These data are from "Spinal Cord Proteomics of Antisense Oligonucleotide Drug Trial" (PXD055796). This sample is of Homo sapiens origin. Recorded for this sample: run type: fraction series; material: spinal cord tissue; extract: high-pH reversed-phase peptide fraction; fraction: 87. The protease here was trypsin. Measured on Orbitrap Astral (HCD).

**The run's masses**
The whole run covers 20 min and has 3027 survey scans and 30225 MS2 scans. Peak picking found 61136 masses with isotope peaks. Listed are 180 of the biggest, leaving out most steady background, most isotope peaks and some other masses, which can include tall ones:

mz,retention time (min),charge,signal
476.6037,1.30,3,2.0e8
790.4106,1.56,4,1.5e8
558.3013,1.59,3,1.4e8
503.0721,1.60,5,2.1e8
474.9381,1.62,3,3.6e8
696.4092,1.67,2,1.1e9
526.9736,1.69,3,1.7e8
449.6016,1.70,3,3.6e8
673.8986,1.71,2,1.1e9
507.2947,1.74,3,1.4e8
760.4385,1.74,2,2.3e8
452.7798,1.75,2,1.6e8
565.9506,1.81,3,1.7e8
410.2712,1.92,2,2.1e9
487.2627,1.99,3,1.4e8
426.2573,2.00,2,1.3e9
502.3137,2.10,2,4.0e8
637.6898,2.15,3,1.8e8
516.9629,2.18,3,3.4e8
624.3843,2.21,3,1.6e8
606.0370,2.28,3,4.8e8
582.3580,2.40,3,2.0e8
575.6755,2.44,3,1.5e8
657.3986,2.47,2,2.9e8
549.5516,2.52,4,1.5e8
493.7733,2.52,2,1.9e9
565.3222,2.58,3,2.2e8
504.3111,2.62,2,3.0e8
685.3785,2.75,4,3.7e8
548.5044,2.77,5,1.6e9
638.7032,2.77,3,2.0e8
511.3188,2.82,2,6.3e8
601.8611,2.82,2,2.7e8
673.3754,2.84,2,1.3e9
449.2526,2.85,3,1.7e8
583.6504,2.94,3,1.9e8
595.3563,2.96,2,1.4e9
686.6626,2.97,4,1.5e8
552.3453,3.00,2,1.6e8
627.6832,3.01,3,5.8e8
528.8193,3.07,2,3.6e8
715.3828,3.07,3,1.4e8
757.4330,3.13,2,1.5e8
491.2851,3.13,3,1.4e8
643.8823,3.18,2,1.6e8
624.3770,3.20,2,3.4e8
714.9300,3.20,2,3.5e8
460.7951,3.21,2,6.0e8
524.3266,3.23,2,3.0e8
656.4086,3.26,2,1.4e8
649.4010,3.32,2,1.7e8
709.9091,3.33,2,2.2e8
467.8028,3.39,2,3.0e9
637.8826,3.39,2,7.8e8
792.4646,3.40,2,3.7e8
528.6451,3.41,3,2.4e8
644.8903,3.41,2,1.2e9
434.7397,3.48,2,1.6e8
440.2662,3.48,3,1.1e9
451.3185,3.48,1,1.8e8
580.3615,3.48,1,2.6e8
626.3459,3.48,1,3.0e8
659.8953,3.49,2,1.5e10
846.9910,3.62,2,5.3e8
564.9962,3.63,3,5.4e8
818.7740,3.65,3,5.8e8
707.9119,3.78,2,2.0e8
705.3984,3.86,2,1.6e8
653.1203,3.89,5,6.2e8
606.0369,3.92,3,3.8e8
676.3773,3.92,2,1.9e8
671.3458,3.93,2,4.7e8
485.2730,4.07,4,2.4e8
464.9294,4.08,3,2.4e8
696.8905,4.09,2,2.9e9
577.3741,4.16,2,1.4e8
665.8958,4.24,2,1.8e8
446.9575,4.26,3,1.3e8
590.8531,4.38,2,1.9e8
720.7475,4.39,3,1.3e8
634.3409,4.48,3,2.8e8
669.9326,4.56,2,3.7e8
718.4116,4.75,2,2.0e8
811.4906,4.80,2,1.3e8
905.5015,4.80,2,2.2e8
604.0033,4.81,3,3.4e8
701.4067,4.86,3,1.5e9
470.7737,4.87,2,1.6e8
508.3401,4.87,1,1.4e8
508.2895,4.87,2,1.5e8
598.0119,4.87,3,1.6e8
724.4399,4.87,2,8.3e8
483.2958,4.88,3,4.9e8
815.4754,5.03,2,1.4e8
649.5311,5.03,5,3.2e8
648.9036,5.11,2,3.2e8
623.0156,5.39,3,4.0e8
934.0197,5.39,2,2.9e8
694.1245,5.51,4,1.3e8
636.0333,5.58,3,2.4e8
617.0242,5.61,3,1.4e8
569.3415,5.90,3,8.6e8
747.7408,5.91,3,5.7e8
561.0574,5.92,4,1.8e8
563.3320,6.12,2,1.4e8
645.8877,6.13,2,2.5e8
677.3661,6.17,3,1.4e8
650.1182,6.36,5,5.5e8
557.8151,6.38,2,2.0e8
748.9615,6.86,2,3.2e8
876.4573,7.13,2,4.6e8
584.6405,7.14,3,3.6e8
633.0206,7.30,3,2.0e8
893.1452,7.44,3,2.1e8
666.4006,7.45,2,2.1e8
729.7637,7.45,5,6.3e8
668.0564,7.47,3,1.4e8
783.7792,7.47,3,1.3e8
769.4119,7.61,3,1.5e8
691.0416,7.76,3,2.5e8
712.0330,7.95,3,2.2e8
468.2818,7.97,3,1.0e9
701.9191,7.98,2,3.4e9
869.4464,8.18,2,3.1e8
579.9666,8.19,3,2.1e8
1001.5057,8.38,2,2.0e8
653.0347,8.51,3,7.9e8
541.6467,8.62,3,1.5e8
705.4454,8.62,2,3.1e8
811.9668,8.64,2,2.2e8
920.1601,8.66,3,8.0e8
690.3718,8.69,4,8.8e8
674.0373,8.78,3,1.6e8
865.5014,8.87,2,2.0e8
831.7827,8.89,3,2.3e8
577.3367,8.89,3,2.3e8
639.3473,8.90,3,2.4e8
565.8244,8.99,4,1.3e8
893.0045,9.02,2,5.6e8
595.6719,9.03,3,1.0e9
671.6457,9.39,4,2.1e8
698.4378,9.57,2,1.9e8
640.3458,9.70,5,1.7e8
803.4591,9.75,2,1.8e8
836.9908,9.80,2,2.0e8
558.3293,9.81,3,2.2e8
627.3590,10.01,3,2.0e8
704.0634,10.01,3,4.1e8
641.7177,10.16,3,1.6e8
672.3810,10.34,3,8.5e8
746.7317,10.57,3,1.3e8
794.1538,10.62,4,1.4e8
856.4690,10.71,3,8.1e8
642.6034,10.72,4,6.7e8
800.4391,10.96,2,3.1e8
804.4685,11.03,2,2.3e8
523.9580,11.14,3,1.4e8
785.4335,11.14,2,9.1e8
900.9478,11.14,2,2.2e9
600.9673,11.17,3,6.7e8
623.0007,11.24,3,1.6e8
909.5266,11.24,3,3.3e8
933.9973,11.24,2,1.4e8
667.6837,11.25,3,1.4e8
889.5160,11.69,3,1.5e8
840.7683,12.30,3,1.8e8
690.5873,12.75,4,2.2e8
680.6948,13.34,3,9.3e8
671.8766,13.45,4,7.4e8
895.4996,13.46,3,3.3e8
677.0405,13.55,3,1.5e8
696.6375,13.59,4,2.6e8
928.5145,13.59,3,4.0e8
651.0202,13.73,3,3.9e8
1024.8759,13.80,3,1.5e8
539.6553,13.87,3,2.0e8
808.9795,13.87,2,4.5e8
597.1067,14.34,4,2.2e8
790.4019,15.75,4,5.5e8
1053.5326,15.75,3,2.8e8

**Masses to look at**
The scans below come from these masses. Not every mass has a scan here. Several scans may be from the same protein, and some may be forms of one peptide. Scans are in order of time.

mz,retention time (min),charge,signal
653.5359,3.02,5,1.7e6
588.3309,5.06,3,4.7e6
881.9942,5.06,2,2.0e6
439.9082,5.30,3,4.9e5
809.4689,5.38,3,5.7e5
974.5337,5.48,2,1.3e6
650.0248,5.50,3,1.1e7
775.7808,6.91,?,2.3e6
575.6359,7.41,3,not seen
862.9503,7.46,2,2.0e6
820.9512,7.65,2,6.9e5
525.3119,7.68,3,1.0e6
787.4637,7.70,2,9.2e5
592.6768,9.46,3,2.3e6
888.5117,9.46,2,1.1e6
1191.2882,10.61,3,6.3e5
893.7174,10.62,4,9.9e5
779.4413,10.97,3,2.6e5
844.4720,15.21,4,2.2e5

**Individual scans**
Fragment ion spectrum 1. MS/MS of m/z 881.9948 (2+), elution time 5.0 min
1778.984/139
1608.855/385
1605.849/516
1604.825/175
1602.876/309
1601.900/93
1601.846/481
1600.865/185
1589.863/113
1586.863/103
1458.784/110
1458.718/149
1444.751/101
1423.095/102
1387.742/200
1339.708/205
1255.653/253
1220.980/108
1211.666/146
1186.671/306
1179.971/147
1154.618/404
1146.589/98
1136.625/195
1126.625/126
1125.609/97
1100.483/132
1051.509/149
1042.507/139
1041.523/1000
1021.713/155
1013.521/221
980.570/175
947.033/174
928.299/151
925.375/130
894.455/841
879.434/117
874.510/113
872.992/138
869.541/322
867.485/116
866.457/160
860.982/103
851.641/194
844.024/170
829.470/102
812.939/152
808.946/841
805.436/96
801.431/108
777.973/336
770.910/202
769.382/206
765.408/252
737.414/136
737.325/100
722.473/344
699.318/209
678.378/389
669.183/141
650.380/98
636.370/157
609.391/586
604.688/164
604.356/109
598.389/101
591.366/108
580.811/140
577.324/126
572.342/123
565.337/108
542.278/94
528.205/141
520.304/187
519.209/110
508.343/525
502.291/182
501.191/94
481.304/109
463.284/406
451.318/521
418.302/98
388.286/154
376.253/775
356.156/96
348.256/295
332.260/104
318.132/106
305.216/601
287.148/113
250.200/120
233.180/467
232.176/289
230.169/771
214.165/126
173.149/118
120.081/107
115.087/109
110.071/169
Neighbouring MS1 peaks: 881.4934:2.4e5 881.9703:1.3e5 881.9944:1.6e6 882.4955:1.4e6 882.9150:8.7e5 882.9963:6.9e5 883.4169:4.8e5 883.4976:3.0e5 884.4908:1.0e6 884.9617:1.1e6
Candidate: [+304.2071]-ASGGTSEFITGK[+304.2071]
How sure: near certain, 99%
Other possibilities: none
Assignments:
y1	451.318
y2	508.343
y3	609.391
y4	722.473
y5	869.541
y8	1186.671
y11	1387.742
b1	376.253
b2	463.284
b3	520.304
b4	577.324
b5	678.378
b6	765.408
b7	894.455
b8	1041.523
b9	1154.618
b10	1255.653
y6-H2O	980.570
b3-H2O	502.291
a1	348.256
a5	650.380
a6	737.414
a7	866.457
a8	1013.521
precursor-H2O++	872.992
internal TSE	318.132
imm(F)	120.081
whole tag	305.216

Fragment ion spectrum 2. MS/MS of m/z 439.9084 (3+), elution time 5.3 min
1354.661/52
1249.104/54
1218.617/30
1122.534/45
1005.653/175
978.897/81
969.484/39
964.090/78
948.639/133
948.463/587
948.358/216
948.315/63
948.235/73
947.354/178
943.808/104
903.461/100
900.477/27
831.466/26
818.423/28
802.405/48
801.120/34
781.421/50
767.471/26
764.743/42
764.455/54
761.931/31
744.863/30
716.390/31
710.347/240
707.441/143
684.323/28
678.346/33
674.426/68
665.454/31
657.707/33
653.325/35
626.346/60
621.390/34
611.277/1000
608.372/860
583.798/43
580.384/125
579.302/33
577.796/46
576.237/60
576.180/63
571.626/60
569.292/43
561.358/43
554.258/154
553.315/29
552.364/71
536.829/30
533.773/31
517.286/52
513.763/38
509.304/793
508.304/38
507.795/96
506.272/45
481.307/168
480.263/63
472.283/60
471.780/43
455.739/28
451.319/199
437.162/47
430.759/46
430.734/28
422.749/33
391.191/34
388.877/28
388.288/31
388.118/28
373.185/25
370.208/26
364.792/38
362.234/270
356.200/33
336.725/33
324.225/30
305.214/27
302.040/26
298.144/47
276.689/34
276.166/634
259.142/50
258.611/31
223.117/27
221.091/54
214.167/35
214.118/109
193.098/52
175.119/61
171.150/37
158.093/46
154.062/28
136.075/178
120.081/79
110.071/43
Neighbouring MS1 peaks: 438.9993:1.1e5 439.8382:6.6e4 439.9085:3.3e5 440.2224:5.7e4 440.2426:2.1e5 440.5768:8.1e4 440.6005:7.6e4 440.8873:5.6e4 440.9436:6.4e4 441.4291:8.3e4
Candidate: [+304.2071]-GFVVGYDTR
How sure: near certain, 99%
Other possibilities: none
Assignments:
y1	175.119
y2	276.166
y3	391.191
y4	554.258
y5	611.277
y6	710.347
b1	362.234
b2	509.304
b3	608.372
b4	707.441
b5	764.455
y1-NH3	158.093
y2-NH3	259.142
y3-H2O	373.185
a2	481.307
internal GY-CO	193.098
internal GY	221.091
imm(F)	120.081
imm(Y)	136.075
whole tag	305.214

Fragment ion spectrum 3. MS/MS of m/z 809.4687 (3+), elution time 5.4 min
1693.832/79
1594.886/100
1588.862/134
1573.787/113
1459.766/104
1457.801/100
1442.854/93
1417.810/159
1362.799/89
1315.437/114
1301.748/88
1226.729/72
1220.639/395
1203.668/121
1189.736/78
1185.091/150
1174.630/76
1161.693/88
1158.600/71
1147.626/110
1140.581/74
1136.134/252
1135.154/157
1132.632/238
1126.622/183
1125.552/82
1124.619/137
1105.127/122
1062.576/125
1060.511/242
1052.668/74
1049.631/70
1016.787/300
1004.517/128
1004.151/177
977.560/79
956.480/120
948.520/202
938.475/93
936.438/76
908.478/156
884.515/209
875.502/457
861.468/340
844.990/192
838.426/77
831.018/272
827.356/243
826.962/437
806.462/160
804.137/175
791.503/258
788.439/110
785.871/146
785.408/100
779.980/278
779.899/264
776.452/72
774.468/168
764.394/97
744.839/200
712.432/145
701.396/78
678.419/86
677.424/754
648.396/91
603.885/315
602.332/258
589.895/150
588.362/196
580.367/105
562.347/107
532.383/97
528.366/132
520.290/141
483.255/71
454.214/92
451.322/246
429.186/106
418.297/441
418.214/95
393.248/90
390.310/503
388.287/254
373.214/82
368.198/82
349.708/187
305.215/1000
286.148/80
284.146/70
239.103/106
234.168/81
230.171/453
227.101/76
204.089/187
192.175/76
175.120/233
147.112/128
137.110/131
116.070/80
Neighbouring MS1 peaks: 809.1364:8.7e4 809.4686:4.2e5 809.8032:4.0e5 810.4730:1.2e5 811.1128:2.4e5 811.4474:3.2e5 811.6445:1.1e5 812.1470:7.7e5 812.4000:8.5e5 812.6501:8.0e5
Candidate: [+304.2071]-ILNEK[+304.2071]PTTDEPEK[+304.2071]
How sure: near certain, 99%
Other possibilities: none
Assignments:
y1	451.322
y2	580.367
y3	677.424
y4	806.462
y8	1220.639
y9++	826.962
y11++	948.520
b1	418.297
b4	774.468
b5++	603.885
b10++	875.502
y2-H2O	562.347
y4-H2O	788.439
y6-H2O	1004.517
b5-NH3	1189.736
a1	390.310
whole tag	305.215

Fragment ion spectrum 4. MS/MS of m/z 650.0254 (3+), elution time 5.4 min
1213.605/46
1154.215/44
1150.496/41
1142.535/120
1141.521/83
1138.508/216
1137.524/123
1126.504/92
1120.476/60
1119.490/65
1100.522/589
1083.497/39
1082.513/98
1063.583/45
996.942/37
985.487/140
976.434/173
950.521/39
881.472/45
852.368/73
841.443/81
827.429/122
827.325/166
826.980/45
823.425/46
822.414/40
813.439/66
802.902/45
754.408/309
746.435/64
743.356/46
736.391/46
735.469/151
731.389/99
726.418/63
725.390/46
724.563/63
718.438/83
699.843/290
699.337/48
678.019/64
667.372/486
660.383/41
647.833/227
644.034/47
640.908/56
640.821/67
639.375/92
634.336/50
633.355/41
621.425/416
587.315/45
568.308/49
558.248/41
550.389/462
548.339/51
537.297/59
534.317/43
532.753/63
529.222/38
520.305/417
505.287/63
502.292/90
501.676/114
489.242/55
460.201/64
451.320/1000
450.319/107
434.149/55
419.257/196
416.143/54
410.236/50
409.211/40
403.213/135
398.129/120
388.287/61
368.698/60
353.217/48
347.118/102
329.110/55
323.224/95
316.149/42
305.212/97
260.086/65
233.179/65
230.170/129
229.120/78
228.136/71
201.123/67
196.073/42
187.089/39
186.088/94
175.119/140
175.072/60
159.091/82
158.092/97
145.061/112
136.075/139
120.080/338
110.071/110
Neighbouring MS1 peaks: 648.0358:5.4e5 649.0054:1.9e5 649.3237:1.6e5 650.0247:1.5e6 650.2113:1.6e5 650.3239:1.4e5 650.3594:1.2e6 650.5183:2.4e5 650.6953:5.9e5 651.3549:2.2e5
Candidate: [+304.2071]-NTFSSGSDLNAVK[+304.2071]
How sure: near certain, 99%
Other possibilities: none
Assignments:
y1	451.320
y2	550.389
y3	621.425
y4	735.469
b1	419.257
b2	520.305
b3	667.372
b4	754.408
b5	841.443
b7	985.487
b8	1100.522
b9	1213.605
y4-NH3	718.438
b2-H2O	502.292
b4-H2O	736.391
b5-H2O	823.425
b8-H2O	1082.513
b8-NH3	1083.497
a3	639.375
a5	813.439
internal SG	145.061
internal NA-CO	158.092
internal SS	175.072
internal NA	186.088
internal DL-CO	201.123
internal LN	228.136
internal DL	229.120
internal GSD	260.086
internal SDL	316.149
internal SGSD	347.118
imm(F)	120.080
whole tag	305.212

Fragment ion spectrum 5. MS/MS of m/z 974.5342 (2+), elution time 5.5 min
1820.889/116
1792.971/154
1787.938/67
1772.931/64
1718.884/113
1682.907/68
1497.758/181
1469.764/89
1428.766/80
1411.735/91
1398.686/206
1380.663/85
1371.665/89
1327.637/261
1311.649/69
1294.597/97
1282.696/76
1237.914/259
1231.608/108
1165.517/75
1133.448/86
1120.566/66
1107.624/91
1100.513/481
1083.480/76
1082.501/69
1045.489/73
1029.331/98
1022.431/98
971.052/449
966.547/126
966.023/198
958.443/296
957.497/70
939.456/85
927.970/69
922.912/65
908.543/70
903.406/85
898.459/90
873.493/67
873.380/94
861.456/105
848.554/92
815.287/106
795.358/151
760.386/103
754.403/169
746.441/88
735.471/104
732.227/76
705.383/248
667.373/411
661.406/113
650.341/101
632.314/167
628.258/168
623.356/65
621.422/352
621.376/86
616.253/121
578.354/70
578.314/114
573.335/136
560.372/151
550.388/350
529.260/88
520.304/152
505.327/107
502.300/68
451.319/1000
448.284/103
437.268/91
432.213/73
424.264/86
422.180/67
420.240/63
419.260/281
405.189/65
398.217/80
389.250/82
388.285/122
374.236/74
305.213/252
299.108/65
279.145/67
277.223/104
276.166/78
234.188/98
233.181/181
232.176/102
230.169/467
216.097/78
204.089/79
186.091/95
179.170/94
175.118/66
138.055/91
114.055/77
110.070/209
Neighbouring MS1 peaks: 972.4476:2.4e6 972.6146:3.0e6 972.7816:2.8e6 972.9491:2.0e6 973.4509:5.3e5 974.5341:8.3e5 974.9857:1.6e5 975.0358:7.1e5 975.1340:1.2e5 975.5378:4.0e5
Same neutral mass as scan 4, in a different charge state and at about the same time. Shared peaks include that scan's b2, b3, b4, b8, y1, y2, y3 and y4.
Candidate: [+304.2071]-NTFSSGSDLNAVK[+304.2071]
How sure: near certain, 99%
Other possibilities: none
Assignments:
y1	451.319
y2	550.388
y3	621.422
y4	735.471
y5	848.554
y8	1107.624
y11	1428.766
b1	419.260
b2	520.304
b3	667.373
b4	754.403
b6	898.459
b8	1100.513
b10	1327.637
b11	1398.686
b12	1497.758
y11-NH3	1411.735
b2-H2O	502.300
b3-NH3	650.341
b8-H2O	1082.501
b8-NH3	1083.480
b11-H2O	1380.663
a12	1469.764
precursor-NH3++	966.023
whole tag	305.213

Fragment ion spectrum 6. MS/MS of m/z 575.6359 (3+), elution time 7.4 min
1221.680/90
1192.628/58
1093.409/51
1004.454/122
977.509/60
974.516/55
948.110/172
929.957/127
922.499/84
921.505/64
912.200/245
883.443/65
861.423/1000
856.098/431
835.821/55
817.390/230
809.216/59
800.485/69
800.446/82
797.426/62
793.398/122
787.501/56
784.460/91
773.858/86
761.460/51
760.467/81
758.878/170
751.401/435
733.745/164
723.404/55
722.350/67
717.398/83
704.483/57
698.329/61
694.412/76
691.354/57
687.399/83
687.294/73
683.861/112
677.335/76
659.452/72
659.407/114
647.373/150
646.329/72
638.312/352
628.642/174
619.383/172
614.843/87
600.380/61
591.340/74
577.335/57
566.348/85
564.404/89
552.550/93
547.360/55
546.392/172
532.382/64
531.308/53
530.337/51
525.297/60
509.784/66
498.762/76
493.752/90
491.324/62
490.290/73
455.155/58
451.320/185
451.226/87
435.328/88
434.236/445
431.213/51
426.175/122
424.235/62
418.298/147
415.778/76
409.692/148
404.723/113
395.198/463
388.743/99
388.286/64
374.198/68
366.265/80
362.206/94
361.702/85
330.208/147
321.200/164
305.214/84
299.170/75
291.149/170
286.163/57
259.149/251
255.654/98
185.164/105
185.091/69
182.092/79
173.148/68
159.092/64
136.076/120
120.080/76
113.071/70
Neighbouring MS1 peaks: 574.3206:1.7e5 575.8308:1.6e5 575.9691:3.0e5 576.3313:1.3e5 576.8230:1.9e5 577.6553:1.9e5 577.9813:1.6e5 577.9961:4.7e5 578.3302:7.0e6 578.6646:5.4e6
Candidate: [+304.2071]-EM[+15.9949]GIIPSWGGTTR
How sure: near certain, 99%
Other possibilities: none
Assignments:
y4	434.236
y6	677.335
y8	861.423
y8++	431.213
y9	974.516
y12++	646.329
b3	638.312
b4	751.401
b4-CH4SO	687.399
b5-CH4SO	800.485
a4	723.404
imm(W)	159.092
whole tag	305.214

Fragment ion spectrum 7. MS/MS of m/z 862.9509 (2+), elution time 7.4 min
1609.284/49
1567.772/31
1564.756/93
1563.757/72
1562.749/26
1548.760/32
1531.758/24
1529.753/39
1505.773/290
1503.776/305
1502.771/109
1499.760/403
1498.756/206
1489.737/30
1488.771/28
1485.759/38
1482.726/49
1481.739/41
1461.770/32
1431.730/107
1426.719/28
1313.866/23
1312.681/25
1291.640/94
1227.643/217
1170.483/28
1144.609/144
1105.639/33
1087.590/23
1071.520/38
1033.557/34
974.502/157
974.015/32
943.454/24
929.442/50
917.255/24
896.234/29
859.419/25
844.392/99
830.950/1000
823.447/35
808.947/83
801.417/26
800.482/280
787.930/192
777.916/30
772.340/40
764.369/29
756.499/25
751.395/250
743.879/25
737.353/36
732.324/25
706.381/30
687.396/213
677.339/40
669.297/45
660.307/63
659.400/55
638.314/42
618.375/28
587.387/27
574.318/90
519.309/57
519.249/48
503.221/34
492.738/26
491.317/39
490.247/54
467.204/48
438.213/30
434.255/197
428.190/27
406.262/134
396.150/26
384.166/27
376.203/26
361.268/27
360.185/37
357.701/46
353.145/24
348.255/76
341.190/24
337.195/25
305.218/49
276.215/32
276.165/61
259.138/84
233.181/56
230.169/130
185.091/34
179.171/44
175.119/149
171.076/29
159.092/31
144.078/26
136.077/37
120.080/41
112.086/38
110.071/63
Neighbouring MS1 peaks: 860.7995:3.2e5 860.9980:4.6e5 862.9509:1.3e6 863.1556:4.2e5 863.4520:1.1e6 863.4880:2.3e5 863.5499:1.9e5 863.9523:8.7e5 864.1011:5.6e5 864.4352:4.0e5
The same neutral mass as scan 6, at another charge and at about the same time. Recurring here: that scan's b3, b4, y6 and y9.
Candidate: [+304.2071]-EM[+15.9949]GIIPSWGGTTR
How sure: near certain, 99%
Other possibilities: none
Assignments:
y1	175.119
y2	276.165
y6	677.339
y7	764.369
y9	974.502
y10	1087.590
y11	1144.609
y12	1291.640
b1	434.255
b3	638.314
b4	751.395
y2-NH3	259.138
y3-NH3	360.185
y6-NH3	660.307
y8-NH3	844.392
y12-CH4SO	1227.643
b3-CH4SO	574.318
b4-CH4SO	687.396
b5-CH4SO	800.482
b11-H2O	1431.730
a1	406.262
precursor-CH4SO++	830.950
internal PSWG	428.190
imm(R-NH3)	112.086
imm(W)	159.092

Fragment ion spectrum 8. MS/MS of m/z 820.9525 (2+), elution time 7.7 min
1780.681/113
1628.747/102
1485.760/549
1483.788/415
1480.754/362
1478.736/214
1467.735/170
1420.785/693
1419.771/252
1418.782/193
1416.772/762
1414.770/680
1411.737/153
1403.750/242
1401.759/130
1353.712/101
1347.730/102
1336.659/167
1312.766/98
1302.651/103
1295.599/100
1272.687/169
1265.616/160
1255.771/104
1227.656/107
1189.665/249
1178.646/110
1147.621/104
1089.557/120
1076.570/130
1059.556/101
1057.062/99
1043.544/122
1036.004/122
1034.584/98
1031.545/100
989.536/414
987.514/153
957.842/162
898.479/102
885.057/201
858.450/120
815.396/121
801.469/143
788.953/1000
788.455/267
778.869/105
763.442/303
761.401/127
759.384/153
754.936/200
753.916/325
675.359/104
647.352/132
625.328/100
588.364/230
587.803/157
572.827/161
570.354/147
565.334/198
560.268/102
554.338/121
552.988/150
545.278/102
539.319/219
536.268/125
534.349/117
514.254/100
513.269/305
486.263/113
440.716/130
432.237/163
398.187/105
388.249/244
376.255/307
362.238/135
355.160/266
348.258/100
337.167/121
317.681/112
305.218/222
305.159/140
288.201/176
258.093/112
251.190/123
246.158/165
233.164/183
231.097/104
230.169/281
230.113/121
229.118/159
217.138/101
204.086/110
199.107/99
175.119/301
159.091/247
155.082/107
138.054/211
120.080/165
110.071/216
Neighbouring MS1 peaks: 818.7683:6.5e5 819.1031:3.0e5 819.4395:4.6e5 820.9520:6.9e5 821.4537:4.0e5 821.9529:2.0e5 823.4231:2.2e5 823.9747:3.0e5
Candidate: [+304.2071]-M[+15.9949]LSPEQTVIFR
How sure: very likely, 90%
Other possibilities: none
Assignments:
y1	175.119
y4	534.349
y6	763.442
y8	989.536
y9	1076.570
y10	1189.665
b2	565.334
y2-NH3	305.159
y8-H2O++	486.263
y9-NH3	1059.556
b3-CH4SO	588.364
b7-H2O	1089.557
precursor-CH4SO++	788.953
imm(F)	120.080

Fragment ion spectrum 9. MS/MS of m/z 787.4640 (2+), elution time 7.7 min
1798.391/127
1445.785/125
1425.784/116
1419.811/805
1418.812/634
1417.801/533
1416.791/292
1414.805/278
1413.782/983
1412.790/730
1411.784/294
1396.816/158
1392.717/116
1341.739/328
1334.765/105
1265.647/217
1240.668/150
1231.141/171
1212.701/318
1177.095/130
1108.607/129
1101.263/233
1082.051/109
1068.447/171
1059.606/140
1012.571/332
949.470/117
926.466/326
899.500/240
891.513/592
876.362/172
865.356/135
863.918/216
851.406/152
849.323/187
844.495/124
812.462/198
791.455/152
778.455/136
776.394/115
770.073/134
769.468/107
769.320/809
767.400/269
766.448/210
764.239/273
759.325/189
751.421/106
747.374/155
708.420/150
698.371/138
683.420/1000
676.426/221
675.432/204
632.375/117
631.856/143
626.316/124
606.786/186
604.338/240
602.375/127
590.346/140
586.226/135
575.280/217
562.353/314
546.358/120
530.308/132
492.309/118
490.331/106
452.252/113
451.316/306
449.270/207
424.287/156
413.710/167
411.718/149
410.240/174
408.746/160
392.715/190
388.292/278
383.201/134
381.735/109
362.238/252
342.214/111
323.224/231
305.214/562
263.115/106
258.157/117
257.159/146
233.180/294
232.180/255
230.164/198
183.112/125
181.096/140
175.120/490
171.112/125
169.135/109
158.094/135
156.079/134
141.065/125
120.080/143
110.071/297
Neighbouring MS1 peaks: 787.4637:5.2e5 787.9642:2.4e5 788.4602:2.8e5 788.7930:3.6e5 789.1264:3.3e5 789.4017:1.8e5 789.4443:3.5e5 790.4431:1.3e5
Candidate: [+304.2071]-GSLLSEPAIQVR
How sure: near certain, 99%
Other possibilities: none
Assignments:
y1	175.120
y6	683.420
y6++	342.214
y7	812.462
y8	899.500
y9	1012.571
y11	1212.701
b1	362.238
b2	449.270
b3	562.353
b4	675.432
b6	891.513
b8	1059.606
y1-NH3	158.094
y2-NH3	257.159
precursor-H2O++	778.455
internal PAIQ	410.240
whole tag	305.214

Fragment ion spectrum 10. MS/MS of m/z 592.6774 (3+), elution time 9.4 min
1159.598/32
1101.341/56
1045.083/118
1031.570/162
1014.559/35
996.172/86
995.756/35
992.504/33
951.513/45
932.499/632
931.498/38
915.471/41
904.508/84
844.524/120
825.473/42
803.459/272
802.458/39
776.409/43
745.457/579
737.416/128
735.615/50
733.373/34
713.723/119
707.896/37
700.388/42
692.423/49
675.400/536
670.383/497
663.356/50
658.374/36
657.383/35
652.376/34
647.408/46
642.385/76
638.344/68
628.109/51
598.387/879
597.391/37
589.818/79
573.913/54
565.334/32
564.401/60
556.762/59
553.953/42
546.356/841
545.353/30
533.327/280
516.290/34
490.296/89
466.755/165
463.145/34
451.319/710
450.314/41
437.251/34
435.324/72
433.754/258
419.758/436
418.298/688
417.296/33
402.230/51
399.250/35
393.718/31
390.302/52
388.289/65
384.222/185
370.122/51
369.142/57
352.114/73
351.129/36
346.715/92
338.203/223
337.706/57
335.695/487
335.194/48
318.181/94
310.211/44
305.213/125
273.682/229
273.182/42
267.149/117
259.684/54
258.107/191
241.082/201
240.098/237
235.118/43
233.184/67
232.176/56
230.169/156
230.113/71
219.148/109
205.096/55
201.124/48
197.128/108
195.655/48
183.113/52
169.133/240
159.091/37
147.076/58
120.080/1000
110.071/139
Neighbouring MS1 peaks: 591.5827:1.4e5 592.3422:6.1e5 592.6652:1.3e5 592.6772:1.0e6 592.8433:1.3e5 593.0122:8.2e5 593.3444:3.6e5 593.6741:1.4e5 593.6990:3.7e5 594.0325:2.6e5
Candidate: [+304.2071]-LQEQEVFFK[+304.2071]
How sure: near certain, 99%
Other possibilities: none
Assignments:
y1	451.319
y2	598.387
y3	745.457
y4	844.524
b1	418.298
b2	546.356
b3	675.400
b4	803.459
b5	932.499
b6	1031.570
b3-H2O	657.383
b3-NH3	658.374
b5-NH3	915.471
a1	390.302
a3	647.408
a5	904.508
internal QE-CO	230.113
internal QE-H2O	240.098
internal QE	258.107
imm(F)	120.080
whole tag	305.213

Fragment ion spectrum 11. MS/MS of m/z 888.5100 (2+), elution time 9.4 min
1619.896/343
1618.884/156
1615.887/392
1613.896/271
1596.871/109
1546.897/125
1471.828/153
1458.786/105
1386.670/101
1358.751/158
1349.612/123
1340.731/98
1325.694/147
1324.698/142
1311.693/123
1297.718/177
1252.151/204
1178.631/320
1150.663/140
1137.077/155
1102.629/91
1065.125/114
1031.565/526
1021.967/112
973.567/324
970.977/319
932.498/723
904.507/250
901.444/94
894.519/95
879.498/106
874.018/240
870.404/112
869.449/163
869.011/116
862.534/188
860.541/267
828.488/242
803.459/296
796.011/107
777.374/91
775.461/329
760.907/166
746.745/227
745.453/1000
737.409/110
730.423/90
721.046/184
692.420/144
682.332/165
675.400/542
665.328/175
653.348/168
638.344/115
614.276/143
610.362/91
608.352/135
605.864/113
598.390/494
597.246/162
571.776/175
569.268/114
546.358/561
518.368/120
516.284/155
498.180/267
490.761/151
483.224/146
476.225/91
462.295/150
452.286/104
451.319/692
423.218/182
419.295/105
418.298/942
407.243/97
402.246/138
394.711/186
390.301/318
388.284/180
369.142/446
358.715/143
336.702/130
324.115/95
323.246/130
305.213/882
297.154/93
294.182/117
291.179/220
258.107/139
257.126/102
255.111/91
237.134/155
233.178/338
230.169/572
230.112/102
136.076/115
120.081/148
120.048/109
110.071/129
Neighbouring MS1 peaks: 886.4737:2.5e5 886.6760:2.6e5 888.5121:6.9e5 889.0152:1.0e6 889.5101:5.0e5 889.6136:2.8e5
Same neutral mass as scan 10, in a different charge state and at about the same time. The peaks in common include that scan's b2, b3, b4, b5, b6, y1, y2 and y3.
Candidate: [+304.2071]-LQEQEVFFK[+304.2071]
How sure: near certain, 99%
Other possibilities: none
Assignments:
y1	451.319
y2	598.390
y3	745.453
y5	973.567
b1	418.298
b2	546.358
b3	675.400
b4	803.459
b5	932.498
b6	1031.565
b7	1178.631
b8	1325.694
y8-H2O	1340.731
a1	390.301
a2	518.368
a4	775.461
a5	904.507
a8	1297.718
precursor-H2O++	879.498
imm(F)	120.081
whole tag	305.213

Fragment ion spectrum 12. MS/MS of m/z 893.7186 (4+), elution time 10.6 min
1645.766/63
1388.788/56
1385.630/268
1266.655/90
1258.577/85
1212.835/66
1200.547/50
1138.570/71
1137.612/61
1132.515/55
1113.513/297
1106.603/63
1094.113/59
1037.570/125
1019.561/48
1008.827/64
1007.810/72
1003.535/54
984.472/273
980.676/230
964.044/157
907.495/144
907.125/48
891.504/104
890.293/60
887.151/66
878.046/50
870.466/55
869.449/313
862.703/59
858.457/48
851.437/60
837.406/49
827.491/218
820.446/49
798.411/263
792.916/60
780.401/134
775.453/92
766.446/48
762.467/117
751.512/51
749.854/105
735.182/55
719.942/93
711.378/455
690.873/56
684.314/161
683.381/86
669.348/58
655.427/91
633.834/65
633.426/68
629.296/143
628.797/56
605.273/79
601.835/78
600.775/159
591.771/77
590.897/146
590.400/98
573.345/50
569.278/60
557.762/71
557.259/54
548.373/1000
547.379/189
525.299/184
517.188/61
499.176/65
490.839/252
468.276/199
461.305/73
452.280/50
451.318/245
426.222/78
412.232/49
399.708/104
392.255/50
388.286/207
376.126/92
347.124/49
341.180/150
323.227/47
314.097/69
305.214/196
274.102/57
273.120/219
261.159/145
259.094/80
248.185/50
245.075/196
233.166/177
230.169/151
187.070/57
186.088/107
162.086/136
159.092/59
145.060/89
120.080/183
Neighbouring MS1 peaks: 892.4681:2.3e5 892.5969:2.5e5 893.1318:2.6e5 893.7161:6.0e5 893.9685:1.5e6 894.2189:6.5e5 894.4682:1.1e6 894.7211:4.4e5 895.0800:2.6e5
Candidate: [+304.2071]-YGWSADESGQIFIC[+57.0215]SQEESIK[+304.2071]PK[+304.2071]
How sure: near certain, 99%
Other possibilities: none
Assignments:
y1	451.318
y2	548.373
y3	980.676
y3++	490.839
y4++	547.379
y5++	590.897
y6++	655.427
y7++	719.942
y9++	827.491
y10++	907.495
y11++	964.044
y12++	1037.570
y13++	1094.113
y16+++	820.446
b1	468.276
b2	525.299
b3	711.378
b4	798.411
b5	869.449
b6	984.472
b7	1113.513
b8	1200.547
b10	1385.630
b12	1645.766
y8-NH3++	775.453
b4-H2O	780.401
b5-H2O	851.437
a3	683.381
internal SG	145.060
internal GQ	186.088
internal AD	187.070
internal IF-CO	233.166
internal DE	245.075
internal EE	259.094
internal IF	261.159
internal SGQ	273.120
internal SAD	274.102
internal C[+57.0215]SQ	376.126
internal SIK[+304.2071]	633.426
internal ESIK[+304.2071]	762.467
imm(F)	120.080
imm(W)	159.092
whole tag	305.214

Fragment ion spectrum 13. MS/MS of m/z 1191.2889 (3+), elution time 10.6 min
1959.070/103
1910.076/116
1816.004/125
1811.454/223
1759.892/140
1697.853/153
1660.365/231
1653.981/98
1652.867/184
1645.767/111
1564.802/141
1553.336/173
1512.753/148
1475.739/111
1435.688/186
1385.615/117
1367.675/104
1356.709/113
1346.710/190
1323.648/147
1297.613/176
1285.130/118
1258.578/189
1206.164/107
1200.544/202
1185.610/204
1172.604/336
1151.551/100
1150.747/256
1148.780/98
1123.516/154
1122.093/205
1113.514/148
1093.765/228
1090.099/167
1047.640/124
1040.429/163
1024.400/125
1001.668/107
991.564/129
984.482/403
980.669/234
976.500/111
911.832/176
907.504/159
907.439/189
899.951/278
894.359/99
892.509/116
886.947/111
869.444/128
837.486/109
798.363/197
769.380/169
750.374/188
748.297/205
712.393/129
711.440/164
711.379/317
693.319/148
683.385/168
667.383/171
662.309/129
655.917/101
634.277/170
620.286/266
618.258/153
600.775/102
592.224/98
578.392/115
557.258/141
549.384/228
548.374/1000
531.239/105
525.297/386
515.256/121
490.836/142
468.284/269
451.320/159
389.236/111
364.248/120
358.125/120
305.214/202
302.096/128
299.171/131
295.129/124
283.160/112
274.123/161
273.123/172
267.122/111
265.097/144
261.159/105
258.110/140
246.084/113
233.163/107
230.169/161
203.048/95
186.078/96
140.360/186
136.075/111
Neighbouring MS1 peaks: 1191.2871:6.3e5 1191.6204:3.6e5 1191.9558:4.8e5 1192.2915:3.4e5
Same neutral mass as scan 12, in a different charge state and at about the same time. Shared peaks include that scan's b8, b10, b12, y1, y2, y3, y3++ and y10++.
Candidate: [+304.2071]-YGWSADESGQIFIC[+57.0215]SQEESIK[+304.2071]PK[+304.2071]
How sure: near certain, 99%
Other possibilities: none
Assignments:
y1	451.320
y2	548.374
y3	980.669
y3++	490.836
y4	1093.765
y9	1653.981
y10++	907.504
b1	468.284
b2	525.297
b3	711.379
b5	869.444
b6	984.482
b7	1113.514
b8	1200.544
b10	1385.615
b12	1645.767
b21++	1512.753
y7-NH3++	711.440
y11-NH3	1910.076
a3	683.385
precursor-NH3+++	1185.610
internal GQI	299.171
imm(Y)	136.075
whole tag	305.214

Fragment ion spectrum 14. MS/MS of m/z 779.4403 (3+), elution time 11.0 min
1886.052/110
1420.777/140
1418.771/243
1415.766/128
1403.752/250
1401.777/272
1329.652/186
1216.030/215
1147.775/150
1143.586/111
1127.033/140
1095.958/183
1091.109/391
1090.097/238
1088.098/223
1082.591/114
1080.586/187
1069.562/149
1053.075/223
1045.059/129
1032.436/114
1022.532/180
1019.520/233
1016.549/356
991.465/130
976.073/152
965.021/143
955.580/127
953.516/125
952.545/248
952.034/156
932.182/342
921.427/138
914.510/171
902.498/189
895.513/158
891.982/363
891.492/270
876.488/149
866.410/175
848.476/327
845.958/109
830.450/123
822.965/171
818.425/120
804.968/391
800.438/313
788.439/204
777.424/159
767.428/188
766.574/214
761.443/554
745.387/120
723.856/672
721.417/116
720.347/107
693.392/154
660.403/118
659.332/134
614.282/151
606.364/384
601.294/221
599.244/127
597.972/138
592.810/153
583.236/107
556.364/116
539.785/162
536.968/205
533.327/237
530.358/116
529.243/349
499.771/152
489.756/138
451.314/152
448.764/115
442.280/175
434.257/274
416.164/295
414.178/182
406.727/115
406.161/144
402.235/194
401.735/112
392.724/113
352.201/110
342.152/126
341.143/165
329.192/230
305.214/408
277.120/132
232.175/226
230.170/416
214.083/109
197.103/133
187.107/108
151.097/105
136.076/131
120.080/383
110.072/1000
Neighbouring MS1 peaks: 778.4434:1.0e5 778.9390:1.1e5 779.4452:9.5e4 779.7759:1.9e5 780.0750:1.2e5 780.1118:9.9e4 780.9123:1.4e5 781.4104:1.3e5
Candidate: [+304.2071]-EVLDK[+304.2071]NDMVELLGPR
How sure: near certain, 99%
Other possibilities: none
Assignments:
y3	329.192
y4	442.280
y8	914.510
y10	1143.586
y11++	788.439
y12++	845.958
y13++	902.498
y14++	952.034
b1	434.257
b2	533.327
b4	761.443
b8++	777.424
b10++	891.492
y8-H2O++	448.764
y14-NH3	1886.052
whole tag	305.214

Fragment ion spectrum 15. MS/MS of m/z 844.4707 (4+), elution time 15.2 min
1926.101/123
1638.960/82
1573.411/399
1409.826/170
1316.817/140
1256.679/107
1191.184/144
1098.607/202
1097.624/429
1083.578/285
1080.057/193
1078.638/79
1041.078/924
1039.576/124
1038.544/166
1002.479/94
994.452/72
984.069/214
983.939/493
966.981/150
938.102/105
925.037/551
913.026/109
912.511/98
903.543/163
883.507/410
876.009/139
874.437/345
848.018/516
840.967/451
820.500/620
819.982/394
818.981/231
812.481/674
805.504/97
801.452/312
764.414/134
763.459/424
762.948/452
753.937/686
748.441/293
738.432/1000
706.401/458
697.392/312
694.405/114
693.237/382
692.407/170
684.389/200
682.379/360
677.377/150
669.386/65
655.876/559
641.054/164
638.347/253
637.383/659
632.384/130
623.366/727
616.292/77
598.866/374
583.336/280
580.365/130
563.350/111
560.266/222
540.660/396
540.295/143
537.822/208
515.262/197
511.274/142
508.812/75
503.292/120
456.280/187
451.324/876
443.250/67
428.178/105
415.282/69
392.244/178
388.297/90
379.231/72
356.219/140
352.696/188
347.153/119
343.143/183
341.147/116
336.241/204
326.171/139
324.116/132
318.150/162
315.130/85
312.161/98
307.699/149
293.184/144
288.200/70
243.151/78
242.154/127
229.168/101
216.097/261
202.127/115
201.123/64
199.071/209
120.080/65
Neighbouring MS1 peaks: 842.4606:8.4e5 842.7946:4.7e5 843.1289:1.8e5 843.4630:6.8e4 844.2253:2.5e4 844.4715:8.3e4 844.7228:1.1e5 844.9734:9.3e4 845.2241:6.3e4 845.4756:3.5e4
Candidate: [+304.2071]-SEEIK[+304.2071]DTILQTVDLVSQETGEK[+304.2071]
How sure: near certain, 99%
Other possibilities: none
Assignments:
y1	451.324
y2	580.365
y3	637.383
y4	738.432
b1	392.244
b6++	655.876
b7++	706.401
b8++	762.948
b10++	883.507
b13++	1041.078
b14++	1097.624
b7-H2O++	697.392
b8-H2O++	753.937
b11-H2O++	925.037
internal DTIL	443.250
internal TILQ	456.280

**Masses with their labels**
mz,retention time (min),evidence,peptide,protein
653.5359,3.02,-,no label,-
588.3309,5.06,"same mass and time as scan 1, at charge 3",[+304.2071]-ASGGTSEFITGK[+304.2071],VWA5A
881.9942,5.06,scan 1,[+304.2071]-ASGGTSEFITGK[+304.2071],VWA5A
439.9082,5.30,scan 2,[+304.2071]-GFVVGYDTR,PGM2L1
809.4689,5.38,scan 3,[+304.2071]-ILNEK[+304.2071]PTTDEPEK[+304.2071],SLK
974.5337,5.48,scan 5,[+304.2071]-NTFSSGSDLNAVK[+304.2071],ECHDC1
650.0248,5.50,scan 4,[+304.2071]-NTFSSGSDLNAVK[+304.2071],ECHDC1
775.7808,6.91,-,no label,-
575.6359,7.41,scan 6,[+304.2071]-EM[+15.9949]GIIPSWGGTTR,ECHDC1
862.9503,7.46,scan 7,[+304.2071]-EM[+15.9949]GIIPSWGGTTR,ECHDC1
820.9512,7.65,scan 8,[+304.2071]-M[+15.9949]LSPEQTVIFR,VWA5A
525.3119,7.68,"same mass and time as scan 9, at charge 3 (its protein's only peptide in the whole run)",[+304.2071]-GSLLSEPAIQVR,KIF13B (rests on one peptide)
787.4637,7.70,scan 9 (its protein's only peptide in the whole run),[+304.2071]-GSLLSEPAIQVR,KIF13B (rests on one peptide)
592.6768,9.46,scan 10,[+304.2071]-LQEQEVFFK[+304.2071],SLK
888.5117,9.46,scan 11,[+304.2071]-LQEQEVFFK[+304.2071],SLK
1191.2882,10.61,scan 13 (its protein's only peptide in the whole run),[+304.2071]-YGWSADESGQIFIC[+57.0215]SQEESIK[+304.2071]PK[+304.2071],EIF3K (rests on one peptide)
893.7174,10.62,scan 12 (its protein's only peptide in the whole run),[+304.2071]-YGWSADESGQIFIC[+57.0215]SQEESIK[+304.2071]PK[+304.2071],EIF3K (rests on one peptide)
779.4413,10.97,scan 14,[+304.2071]-EVLDK[+304.2071]NDMVELLGPR,AFG3L2
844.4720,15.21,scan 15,[+304.2071]-SEEIK[+304.2071]DTILQTVDLVSQETGEK[+304.2071],SLK

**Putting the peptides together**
- Scans 1 and 8: 2 peptides of von Willebrand factor A domain-containing protein 5A (VWA5A, O00534). These scans cover residues 436-447 and 483-493 of its 786 residues.
- Scans 3, 10, 11 and 15: 3 peptides of STE20-like serine/threonine-protein kinase (SLK, Q9H2G2). These scans cover residues 380-392, 488-509 and 1197-1205 of its 1235 residues.
- Scans 4, 5, 6 and 7: 2 peptides of Ethylmalonyl-CoA decarboxylase (ECHDC1, Q9NTX5). These scans cover residues 109-121 and 186-198 of its 307 residues.